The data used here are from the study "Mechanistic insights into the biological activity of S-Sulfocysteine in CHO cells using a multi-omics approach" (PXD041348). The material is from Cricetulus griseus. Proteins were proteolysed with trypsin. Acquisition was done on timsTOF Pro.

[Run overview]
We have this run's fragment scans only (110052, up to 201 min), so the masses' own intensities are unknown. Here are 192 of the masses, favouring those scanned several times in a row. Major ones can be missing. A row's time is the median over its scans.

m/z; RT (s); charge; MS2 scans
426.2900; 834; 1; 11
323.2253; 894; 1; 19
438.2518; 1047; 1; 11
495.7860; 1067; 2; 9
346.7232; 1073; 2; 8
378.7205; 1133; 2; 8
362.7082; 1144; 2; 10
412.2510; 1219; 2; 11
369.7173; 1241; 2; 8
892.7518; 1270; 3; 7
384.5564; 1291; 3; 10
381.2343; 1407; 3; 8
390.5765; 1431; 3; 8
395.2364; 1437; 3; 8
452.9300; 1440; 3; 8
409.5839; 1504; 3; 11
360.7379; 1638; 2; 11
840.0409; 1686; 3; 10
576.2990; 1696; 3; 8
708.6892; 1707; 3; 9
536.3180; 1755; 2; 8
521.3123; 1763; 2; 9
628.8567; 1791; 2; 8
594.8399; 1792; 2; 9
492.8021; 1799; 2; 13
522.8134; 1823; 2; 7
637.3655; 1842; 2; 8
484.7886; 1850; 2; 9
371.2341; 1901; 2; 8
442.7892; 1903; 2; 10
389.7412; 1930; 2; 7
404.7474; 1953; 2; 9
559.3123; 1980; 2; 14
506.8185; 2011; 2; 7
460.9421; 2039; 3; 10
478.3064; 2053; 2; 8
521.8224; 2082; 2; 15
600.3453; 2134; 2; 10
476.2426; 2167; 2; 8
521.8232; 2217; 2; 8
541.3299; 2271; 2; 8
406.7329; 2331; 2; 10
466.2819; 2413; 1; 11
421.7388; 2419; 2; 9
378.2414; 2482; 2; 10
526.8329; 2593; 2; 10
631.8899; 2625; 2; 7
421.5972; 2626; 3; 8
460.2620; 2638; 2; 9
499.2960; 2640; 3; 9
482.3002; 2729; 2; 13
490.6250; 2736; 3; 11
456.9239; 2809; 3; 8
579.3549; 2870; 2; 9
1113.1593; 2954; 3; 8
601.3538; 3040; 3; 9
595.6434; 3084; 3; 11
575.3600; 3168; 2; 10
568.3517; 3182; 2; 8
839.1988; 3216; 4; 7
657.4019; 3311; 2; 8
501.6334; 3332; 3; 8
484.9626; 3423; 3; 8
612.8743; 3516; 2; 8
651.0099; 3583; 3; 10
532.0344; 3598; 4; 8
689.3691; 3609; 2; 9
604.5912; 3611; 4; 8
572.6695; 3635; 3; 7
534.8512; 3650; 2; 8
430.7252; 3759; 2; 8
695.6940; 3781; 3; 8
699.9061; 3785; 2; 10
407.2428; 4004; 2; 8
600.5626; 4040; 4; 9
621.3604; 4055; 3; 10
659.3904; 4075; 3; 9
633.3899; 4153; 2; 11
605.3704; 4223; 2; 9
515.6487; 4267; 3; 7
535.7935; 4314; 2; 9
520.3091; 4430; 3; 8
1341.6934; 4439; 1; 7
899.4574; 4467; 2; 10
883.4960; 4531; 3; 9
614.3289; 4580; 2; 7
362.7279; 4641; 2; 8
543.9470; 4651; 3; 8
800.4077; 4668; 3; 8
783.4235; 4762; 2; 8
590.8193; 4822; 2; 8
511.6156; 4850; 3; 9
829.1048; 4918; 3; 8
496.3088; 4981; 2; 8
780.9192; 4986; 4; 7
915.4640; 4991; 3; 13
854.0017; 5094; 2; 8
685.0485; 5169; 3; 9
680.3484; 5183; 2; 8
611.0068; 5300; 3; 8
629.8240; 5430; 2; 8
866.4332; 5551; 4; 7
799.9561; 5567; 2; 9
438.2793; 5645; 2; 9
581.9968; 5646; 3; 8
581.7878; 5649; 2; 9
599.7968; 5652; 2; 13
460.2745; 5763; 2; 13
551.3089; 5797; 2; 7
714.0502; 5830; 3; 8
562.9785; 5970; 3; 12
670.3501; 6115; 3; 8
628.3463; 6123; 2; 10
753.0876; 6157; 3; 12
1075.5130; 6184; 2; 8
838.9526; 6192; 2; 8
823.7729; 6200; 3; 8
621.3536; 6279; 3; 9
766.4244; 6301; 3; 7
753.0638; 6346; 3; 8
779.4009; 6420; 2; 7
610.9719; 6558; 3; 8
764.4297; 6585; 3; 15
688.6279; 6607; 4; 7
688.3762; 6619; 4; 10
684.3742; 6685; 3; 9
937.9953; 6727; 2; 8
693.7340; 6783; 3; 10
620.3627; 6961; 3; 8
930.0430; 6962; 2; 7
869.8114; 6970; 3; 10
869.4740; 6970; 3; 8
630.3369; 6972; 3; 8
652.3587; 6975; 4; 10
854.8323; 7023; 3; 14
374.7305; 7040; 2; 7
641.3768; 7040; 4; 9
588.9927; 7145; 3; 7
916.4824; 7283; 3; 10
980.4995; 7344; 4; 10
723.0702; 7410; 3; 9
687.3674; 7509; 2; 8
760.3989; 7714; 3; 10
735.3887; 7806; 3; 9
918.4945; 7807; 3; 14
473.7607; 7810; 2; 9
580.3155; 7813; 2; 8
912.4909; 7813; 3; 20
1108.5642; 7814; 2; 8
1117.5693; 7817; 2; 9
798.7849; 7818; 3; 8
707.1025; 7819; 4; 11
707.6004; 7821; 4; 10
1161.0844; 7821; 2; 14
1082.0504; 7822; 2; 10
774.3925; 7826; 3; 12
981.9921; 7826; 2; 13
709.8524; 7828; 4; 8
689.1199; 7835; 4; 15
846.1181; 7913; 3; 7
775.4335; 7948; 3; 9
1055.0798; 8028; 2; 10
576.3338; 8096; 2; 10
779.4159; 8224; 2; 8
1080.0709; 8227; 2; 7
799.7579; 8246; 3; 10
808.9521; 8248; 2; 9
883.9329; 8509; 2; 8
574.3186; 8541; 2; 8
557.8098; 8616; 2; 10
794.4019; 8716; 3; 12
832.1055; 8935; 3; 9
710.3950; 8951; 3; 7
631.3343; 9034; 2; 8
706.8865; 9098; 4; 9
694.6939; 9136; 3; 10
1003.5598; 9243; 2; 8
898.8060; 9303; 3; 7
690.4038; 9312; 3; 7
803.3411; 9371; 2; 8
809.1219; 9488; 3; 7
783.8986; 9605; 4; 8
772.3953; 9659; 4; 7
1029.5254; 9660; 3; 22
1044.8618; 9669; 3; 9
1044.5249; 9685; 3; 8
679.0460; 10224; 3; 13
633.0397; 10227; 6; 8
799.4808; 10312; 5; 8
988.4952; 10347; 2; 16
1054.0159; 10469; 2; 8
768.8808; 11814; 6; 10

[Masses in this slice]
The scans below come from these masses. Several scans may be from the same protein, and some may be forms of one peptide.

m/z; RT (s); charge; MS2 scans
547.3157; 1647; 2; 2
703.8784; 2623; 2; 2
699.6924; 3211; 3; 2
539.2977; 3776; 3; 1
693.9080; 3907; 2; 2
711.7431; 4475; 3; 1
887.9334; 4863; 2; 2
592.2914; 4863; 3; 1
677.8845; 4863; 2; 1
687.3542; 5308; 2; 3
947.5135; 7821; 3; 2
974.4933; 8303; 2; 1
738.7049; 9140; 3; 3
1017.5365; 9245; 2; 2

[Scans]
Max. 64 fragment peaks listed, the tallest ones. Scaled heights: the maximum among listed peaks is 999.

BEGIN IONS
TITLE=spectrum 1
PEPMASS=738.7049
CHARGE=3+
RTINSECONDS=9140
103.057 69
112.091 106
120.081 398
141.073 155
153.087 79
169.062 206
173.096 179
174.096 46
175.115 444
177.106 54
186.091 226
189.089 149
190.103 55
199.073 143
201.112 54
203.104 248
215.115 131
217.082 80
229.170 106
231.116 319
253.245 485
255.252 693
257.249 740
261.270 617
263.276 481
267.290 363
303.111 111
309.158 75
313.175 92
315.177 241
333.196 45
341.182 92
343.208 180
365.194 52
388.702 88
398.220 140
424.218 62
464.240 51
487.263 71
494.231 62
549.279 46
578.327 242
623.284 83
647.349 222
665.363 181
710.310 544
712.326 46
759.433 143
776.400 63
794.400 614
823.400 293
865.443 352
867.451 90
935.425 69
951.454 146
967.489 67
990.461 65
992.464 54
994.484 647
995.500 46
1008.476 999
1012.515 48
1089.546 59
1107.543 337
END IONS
Leading candidate: (tmtpro)-C(cam)LSEAELVGQLSEDFGR (high)
Protein: Calpastatin (Cast, A0A9J7FIS5)
Assignments:
* 1008.476 = y9
* 994.484 = b6
* 794.400 = b4
* 710.310 = y6
* 120.081 = imm. F
* 865.443 = b5
* 1107.543 = y10
* 823.400 = y7
* 578.327 = b2
* 647.349 = b3-H2O
* 665.363 = b3
* 189.089 = internal SE-CO
* 951.454 = y8
* 199.073 = internal SE-H2O
* 215.115 = y2-NH3
* 623.284 = y5
* 217.082 = internal SE
* 990.461 = y9-H2O
* 776.400 = b4-H2O
* 494.231 = y4
* 1089.546 = b7-H2O

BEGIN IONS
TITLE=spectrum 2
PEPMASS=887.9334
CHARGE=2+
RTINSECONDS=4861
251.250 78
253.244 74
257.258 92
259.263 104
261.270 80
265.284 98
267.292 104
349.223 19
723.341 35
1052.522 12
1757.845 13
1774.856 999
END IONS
Leading candidate: (tmtpro)-MSSEVVDSNPYSR (low)
Protein: Ubiquitin-like modifier-activating enzyme 5 (Uba5, A0A8C2LQ16), if the peptide is right
Assignments:
* 1774.856 = prec
* 723.341 = y6
* 1052.522 = b7

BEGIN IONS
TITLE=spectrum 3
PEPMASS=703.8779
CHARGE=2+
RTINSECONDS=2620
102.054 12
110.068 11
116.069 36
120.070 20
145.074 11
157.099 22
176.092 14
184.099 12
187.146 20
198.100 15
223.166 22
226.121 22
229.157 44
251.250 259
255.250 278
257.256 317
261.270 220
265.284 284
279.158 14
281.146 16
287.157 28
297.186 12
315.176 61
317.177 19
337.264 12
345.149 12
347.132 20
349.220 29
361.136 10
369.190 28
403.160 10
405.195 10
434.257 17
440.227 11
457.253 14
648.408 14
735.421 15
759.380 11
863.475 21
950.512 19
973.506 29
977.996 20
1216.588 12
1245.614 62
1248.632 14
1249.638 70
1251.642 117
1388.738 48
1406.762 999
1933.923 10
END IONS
Leading candidate: none found

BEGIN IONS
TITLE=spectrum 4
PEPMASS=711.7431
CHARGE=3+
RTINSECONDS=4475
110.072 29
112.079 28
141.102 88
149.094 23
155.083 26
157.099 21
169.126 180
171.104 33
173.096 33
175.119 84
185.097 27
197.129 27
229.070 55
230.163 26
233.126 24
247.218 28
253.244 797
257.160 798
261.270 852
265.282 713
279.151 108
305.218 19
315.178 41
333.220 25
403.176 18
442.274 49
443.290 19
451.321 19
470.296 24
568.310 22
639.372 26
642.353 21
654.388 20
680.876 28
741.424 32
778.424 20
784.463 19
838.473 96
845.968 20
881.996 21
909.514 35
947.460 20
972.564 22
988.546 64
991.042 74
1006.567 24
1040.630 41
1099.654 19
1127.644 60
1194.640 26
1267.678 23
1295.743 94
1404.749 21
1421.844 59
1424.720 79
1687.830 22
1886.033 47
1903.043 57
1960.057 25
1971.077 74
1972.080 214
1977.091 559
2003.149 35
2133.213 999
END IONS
Leading candidate: (tmtpro)-SK(tmtpro)DTSPAPVAEAVPR (fairly high)
Protein: Calpastatin (Cast, A0A9J7FIS5)
Assignments:
* 2133.213 = prec
* 838.473 = y8
* 1295.743 = b7
* 175.119 = y1
* 988.546 = y10-H2O
* 1127.644 = b5
* 442.274 = y4
* 1040.630 = b4
* 909.514 = y9
* 741.424 = y7
* 639.372 = b7-H2O^2+
* 1194.640 = y12
* 1006.567 = y10
* 470.296 = b3^2+
* 881.996 = b12^2+
* 642.353 = y6
* 1099.654 = a5

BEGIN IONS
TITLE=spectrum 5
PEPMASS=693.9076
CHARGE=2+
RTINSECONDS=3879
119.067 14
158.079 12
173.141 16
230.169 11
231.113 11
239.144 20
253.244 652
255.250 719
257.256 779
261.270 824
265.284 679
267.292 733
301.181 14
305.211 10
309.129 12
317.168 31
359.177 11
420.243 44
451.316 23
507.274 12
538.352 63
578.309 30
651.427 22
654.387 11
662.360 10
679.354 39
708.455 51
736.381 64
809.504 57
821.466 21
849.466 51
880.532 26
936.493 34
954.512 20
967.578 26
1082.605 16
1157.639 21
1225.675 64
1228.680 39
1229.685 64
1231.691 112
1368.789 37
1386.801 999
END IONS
Leading candidate: (tmtpro)-DSATGLSK(tmtpro) (fairly high)
Protein: Splicing factor U2AF subunit (U2af2, A0A8C2QCT9)
Assignments:
* 1386.801 = prec
* 736.381 = b5
* 538.352 = y2
* 809.504 = y5
* 849.466 = b6
* 708.455 = y4
* 420.243 = b1
* 679.354 = b4
* 936.493 = b7
* 578.309 = b3
* 967.578 = y7
* 880.532 = y6
* 451.316 = y1
* 651.427 = y3
* 821.466 = a6
* 507.274 = b2
* 305.211 = cleaved tag

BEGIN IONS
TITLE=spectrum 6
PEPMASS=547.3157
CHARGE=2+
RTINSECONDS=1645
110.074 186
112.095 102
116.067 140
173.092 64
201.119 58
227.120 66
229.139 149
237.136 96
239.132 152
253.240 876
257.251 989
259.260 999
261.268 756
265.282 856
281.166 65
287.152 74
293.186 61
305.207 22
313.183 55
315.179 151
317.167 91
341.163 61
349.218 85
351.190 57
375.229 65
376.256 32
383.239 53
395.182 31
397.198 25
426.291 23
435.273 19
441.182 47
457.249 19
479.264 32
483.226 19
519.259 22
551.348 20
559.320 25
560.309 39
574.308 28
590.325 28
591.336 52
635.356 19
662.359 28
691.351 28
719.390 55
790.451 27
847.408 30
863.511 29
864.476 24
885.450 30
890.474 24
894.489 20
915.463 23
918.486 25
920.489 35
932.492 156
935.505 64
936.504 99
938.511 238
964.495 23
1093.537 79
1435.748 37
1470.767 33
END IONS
Leading candidate: (tmtpro)-AQSAGVTR (fairly high)
Protein: Calpastatin (Cast, A0A9J7FIS5)
Assignments:
* 287.152 = y6-NH3^2+
* 375.229 = y3
* 719.390 = b5
* 591.336 = b3
* 376.256 = b1
* 590.325 = y6
* 574.308 = b3-NH3

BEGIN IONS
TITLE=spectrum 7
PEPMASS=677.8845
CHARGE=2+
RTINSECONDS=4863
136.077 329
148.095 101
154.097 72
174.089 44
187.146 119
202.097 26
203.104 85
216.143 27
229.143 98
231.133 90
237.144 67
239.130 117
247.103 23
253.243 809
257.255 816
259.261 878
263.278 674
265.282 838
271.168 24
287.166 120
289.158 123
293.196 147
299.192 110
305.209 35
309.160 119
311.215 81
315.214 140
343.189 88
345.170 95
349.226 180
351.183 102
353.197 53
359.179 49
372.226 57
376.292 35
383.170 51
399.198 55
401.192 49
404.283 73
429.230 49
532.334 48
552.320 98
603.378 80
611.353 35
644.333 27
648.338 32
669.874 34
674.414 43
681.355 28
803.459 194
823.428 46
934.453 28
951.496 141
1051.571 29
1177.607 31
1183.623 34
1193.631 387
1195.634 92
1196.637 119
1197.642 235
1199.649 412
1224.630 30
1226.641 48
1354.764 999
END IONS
Leading candidate: (tmtpro)-VQAAEYTLR (fairly high)
Protein: Ubiquitin-like modifier-activating enzyme 5 (Uba5, A0A8C2LQ16)
Assignments:
* 1354.764 = prec
* 136.077 = imm. Y
* 803.459 = b5
* 951.496 = y8
* 552.320 = y4
* 603.378 = b3
* 404.283 = b1
* 372.226 = y3-NH3
* 532.334 = b2
* 823.428 = y7
* 674.414 = b4
* 376.292 = a1
* 681.355 = y5
* 934.453 = y8-NH3

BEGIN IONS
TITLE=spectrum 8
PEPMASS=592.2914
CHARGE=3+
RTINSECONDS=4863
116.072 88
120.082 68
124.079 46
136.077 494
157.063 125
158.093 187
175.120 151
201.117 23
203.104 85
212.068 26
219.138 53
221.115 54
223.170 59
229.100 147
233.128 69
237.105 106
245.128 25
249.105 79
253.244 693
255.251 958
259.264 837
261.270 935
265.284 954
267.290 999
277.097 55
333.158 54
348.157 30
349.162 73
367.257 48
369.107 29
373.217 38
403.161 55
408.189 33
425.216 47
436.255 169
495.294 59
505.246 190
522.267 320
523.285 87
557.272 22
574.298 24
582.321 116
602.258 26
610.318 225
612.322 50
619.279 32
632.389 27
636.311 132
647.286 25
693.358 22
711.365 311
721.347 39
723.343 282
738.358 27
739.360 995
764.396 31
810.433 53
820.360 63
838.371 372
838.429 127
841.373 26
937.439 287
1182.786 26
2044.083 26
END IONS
Leading candidate: (tmtpro)-MSSEVVDSNPYSR (high)
Protein: Ubiquitin-like modifier-activating enzyme 5 (Uba5, A0A8C2LQ16)
Assignments:
* 739.360 = b4
* 136.077 = imm. Y
* 838.371 = y7
* 522.267 = y4
* 711.365 = a4
* 937.439 = y8
* 723.343 = y6
* 610.318 = b3
* 505.246 = y4-NH3
* 158.093 = y1-NH3
* 436.255 = b1
* 175.120 = y1
* 636.311 = y5
* 838.429 = b5
* 582.321 = a3
* 523.285 = b2
* 820.360 = y7-H2O
* 495.294 = a2
* 810.433 = a5
* 425.216 = y3
* 721.347 = b4-H2O
* 408.189 = y3-NH3
* 619.279 = y5-NH3
* 348.157 = internal PYS
* 245.128 = y2-NH3

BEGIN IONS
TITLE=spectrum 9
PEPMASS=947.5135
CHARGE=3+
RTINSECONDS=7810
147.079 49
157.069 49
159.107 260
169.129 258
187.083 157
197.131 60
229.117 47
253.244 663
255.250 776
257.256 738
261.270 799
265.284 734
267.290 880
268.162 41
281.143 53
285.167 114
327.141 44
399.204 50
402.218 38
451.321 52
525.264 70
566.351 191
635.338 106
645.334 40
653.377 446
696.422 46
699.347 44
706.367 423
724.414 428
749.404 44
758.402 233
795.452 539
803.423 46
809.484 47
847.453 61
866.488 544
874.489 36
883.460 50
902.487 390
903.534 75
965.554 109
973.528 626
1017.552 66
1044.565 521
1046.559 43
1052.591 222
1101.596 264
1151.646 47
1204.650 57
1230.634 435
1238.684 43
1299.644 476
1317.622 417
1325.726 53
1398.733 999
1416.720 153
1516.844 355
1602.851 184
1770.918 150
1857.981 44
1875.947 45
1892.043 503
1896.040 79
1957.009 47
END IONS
Leading candidate: (tmtpro)-SQDAPVAAGESVVSSVSVAAASDK(tmtpro) (high)
Protein: Calpastatin (Cast, A0A9J7FIS5)
Assignments:
* 1398.733 = b12-H2O
* 973.528 = b7
* 866.488 = y6
* 795.452 = y5
* 1044.565 = b8
* 1299.644 = b11-H2O
* 653.377 = y3
* 1230.634 = b10
* 724.414 = y4
* 706.367 = b4
* 902.487 = b6
* 1101.596 = b9
* 1052.591 = y8
* 566.351 = y2
* 1602.851 = b14
* 1416.720 = b12
* 1770.918 = b16-H2O
* 965.554 = y7
* 635.338 = b3
* 525.264 = internal PVAAGE
* 1325.726 = y11
* 451.321 = y1
* 1151.646 = y9
* 1957.009 = b18-H2O
* 803.423 = b5
* 1875.947 = b17
* 1857.981 = b17-H2O
* 1238.684 = y10
* 874.489 = a6

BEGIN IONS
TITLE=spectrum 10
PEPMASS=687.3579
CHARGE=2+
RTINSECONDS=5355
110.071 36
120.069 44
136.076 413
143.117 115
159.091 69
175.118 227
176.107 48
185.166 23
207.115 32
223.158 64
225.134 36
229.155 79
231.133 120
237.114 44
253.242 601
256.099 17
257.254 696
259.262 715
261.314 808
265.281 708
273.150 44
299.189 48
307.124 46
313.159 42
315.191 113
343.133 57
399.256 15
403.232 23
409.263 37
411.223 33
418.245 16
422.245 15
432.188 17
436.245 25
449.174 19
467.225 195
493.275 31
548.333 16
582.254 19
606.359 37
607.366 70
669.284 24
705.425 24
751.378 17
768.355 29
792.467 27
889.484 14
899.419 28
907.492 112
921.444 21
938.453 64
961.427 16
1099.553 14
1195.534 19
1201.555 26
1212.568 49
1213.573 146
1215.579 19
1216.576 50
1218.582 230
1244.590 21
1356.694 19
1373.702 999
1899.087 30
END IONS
Leading candidate: (tmtpro)-MGIVSDYER (high)
Protein: Ubiquitin-like modifier-activating enzyme 5 (Uba5, A0A8C2LQ16)
Assignments:
* 1373.702 = prec
* 136.076 = imm. Y
* 175.118 = y1
* 467.225 = y3
* 907.492 = b6
* 938.453 = y8
* 606.359 = b3
* 493.275 = b2
* 768.355 = y6
* 792.467 = b5
* 705.425 = b4
* 669.284 = y5
* 921.444 = y8-NH3
* 582.254 = y4
* 889.484 = b6-H2O

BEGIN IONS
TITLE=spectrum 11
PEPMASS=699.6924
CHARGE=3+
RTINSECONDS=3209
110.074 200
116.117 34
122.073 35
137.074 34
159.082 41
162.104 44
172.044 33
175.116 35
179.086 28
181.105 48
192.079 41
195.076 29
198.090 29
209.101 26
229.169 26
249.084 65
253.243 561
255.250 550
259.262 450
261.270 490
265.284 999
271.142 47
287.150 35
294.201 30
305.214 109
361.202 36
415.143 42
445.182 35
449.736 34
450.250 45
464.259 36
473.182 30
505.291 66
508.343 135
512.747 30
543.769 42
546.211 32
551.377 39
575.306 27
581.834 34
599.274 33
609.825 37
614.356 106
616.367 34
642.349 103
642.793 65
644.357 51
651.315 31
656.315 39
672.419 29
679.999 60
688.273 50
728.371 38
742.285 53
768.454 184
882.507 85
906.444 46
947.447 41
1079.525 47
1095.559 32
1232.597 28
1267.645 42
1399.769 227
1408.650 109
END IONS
Leading candidate: (tmtpro)-EAHPTGGC(cam)TNPYGK(tmtpro) (low)
Protein: UDP-glucose 4-epimerase (Gale, A0A9J7K2W2), if the peptide is right
Assignments:
* 110.074 = imm. H
* 768.454 = y4
* 508.343 = y2
* 1408.650 = b11-H2O
* 305.214 = cleaved tag
* 614.356 = a3
* 642.349 = b3
* 882.507 = y5
* 505.291 = b2
* 656.315 = b10-H2O^2+
* 728.371 = y11^2+
* 361.202 = b4-H2O^2+
* 599.274 = b9-H2O^2+

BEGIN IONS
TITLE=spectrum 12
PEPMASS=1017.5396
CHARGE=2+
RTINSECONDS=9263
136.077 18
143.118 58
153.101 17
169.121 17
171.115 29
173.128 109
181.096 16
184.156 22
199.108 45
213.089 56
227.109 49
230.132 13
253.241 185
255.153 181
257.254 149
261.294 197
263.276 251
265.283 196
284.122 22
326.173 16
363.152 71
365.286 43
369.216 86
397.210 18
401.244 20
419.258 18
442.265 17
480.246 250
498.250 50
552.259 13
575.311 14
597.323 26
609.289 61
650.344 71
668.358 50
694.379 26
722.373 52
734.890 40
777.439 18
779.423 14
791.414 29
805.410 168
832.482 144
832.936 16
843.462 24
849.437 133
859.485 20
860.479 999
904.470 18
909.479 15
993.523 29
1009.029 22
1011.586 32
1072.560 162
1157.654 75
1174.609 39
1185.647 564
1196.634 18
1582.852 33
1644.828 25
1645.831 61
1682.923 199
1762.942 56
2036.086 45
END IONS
Leading candidate: (tmtpro)-NSSGPIPDLPEGITVAY (fairly high)
Protein: Ubiquitin-like modifier-activating enzyme 5 (Uba5, A0A8C2LQ16)
Assignments:
* 860.479 = b6
* 1185.647 = b9
* 1072.560 = b8
* 832.482 = a6
* 849.437 = y8
* 1157.654 = a9
* 650.344 = b4
* 609.289 = internal PDLPEG
* 143.118 = internal GI-CO
* 213.089 = internal PD
* 1174.609 = y11
* 171.115 = internal GI
* 597.323 = internal PEGITV
* 843.462 = b6-NH3
* 284.122 = internal PEG
* 1009.029 = prec-NH3^2+
* 397.210 = internal LPEG
* 136.077 = imm. Y
* 419.258 = b1
* 326.173 = internal IPD
* 575.311 = b3-H2O

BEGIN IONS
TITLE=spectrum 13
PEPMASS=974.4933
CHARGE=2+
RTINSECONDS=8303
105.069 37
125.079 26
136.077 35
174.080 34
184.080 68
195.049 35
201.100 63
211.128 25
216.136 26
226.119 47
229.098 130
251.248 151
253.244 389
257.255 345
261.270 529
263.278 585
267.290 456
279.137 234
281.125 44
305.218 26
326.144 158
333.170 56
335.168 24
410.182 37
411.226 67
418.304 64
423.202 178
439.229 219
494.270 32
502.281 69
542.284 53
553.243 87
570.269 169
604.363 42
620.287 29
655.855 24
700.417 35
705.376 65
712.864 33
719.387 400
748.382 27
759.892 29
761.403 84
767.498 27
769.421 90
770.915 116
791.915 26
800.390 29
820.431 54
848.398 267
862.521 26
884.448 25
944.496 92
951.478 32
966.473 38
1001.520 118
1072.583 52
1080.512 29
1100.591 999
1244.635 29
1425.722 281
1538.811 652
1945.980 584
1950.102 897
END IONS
Leading candidate: (tmtpro)-IGEDPQGVPNNLMPY (high)
Protein: UDP-glucose 4-epimerase (Gale, A0A9J7K2W2)
Assignments:
* 1100.591 = b8
* 1538.811 = b12
* 719.387 = b4
* 1425.722 = b11
* 848.398 = y7
* 279.137 = y2
* 439.229 = internal PNNL
* 570.269 = internal PNNLM
* 326.144 = internal PNN
* 1001.520 = b7
* 944.496 = b6
* 418.304 = b1
* 604.363 = b3
* 410.182 = y3
* 136.077 = imm. Y
* 620.287 = y5-NH3

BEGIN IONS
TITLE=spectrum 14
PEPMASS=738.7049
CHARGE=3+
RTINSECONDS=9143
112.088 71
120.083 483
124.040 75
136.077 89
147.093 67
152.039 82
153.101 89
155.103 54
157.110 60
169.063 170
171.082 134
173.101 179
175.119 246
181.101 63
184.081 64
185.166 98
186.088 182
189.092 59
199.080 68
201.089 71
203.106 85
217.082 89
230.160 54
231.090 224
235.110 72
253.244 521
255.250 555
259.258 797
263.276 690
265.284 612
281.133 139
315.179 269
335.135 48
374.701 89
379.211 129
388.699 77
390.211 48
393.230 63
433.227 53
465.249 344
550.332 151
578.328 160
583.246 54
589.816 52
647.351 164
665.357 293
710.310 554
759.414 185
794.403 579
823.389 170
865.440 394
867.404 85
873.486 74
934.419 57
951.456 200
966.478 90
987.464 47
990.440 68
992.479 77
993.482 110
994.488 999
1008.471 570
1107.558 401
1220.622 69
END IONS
Same precursor as scan 1 and at about the same time. Recurring here: that scan's b3, b4, b5, b6, y6, y7, y8 and y9.
Leading candidate: (tmtpro)-C(cam)LSEAELVGQLSEDFGR (high)
Protein: Calpastatin (Cast, A0A9J7FIS5)
Assignments:
* 994.488 = b6
* 794.403 = b4
* 1008.471 = y9
* 710.310 = y6
* 120.083 = imm. F
* 1107.558 = b7
* 865.440 = b5
* 465.249 = b1
* 665.357 = b3
* 175.119 = y1
* 951.456 = y8
* 186.088 = internal GQ
* 823.389 = y7
* 647.351 = b3-H2O
* 578.328 = b2
* 550.332 = a2
* 379.211 = y3
* 217.082 = internal SE
* 112.088 = imm. R-NH3
* 1220.622 = y11
* 157.110 = y1-H2O
* 934.419 = y8-NH3

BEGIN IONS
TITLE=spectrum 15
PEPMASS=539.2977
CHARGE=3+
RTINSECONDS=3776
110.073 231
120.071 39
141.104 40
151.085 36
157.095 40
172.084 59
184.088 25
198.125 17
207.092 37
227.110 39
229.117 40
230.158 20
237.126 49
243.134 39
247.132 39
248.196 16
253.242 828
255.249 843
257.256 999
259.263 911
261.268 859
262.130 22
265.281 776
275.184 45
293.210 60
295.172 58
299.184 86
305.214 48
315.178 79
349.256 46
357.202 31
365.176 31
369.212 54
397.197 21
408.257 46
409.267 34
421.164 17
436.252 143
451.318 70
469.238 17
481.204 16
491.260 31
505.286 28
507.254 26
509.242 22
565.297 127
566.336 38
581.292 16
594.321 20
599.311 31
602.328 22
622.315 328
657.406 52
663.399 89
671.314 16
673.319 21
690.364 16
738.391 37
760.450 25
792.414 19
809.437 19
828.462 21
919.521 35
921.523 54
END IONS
Leading candidate: (tmtpro)-MEGPHPPDK(tmtpro) (fairly high)
Protein: Calpastatin (Cast, A0A9J7FIS5)
Assignments:
* 622.315 = b3
* 110.073 = imm. H
* 436.252 = b1
* 565.297 = b2
* 663.399 = y3
* 451.318 = y1
* 305.214 = cleaved tag
* 408.257 = a1
* 566.336 = y2
* 760.450 = y4
* 594.321 = a3

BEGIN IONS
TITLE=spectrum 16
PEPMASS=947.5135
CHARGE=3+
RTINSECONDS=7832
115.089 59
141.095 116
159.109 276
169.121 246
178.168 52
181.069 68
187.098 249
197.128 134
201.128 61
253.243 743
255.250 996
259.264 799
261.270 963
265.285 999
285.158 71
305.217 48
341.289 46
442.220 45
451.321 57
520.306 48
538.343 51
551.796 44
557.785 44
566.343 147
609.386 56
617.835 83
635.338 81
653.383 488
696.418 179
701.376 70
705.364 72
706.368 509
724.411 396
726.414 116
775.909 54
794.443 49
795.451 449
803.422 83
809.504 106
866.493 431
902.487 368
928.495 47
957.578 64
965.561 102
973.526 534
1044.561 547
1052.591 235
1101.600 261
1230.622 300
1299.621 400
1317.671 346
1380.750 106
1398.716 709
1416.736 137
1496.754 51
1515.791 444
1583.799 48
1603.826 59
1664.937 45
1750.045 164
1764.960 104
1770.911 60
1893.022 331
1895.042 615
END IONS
Same precursor as scan 9 and at about the same time. Recurring here: that scan's y1, y2, y3, y4, y5, y6, y7 and y8.
Leading candidate: (tmtpro)-SQDAPVAAGESVVSSVSVAAASDK(tmtpro) (high)
Protein: Calpastatin (Cast, A0A9J7FIS5)
Assignments:
* 1398.716 = b12-H2O
* 1044.561 = b8
* 973.526 = b7
* 706.368 = b4
* 653.383 = y3
* 795.451 = y5
* 1515.791 = b13
* 866.493 = y6
* 724.411 = y4
* 902.487 = b6
* 1317.671 = b11
* 1230.622 = b10
* 1101.600 = b9
* 1052.591 = y8
* 566.343 = y2
* 1416.736 = b12
* 197.128 = internal PV
* 965.561 = y7
* 803.422 = b5
* 635.338 = b3
* 1770.911 = b16-H2O
* 451.321 = y1
* 305.217 = cleaved tag
* 520.306 = b2

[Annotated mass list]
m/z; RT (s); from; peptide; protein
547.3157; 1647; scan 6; (tmtpro)-AQSAGVTR; Cast
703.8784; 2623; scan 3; no label; -
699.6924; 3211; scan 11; (tmtpro)-EAHPTGGC(cam)TNPYGK(tmtpro) (only a guess); Gale, if the peptide is right
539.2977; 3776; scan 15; (tmtpro)-MEGPHPPDK(tmtpro); Cast
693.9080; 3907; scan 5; (tmtpro)-DSATGLSK(tmtpro); U2af2
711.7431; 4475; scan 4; (tmtpro)-SK(tmtpro)DTSPAPVAEAVPR; Cast
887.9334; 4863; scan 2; (tmtpro)-MSSEVVDSNPYSR (uncertain); Uba5, if the peptide is right
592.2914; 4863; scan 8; (tmtpro)-MSSEVVDSNPYSR; Uba5
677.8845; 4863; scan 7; (tmtpro)-VQAAEYTLR; Uba5
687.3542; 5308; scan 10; (tmtpro)-MGIVSDYER; Uba5
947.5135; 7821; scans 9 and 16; (tmtpro)-SQDAPVAAGESVVSSVSVAAASDK(tmtpro); Cast
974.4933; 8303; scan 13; (tmtpro)-IGEDPQGVPNNLMPY; Gale
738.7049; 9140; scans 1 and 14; (tmtpro)-C(cam)LSEAELVGQLSEDFGR; Cast
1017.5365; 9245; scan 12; (tmtpro)-NSSGPIPDLPEGITVAY; Uba5

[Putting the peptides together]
- Scans 1, 4, 6, 9, 14, 15 and 16: 5 peptides of Calpastatin (Cast, A0A9J7FIS5). These scans cover residues 97-105, 184-207, 345-352, 445-461 and 478-492 of its 791 residues.
- Scans 7, 8, 10 and 12: 4 peptides of Ubiquitin-like modifier-activating enzyme 5 (Uba5, A0A8C2LQ16). These scans cover residues 37-49, 56-64, 122-130 and 351-367 of its 399 residues. Scan 2 may belong here too.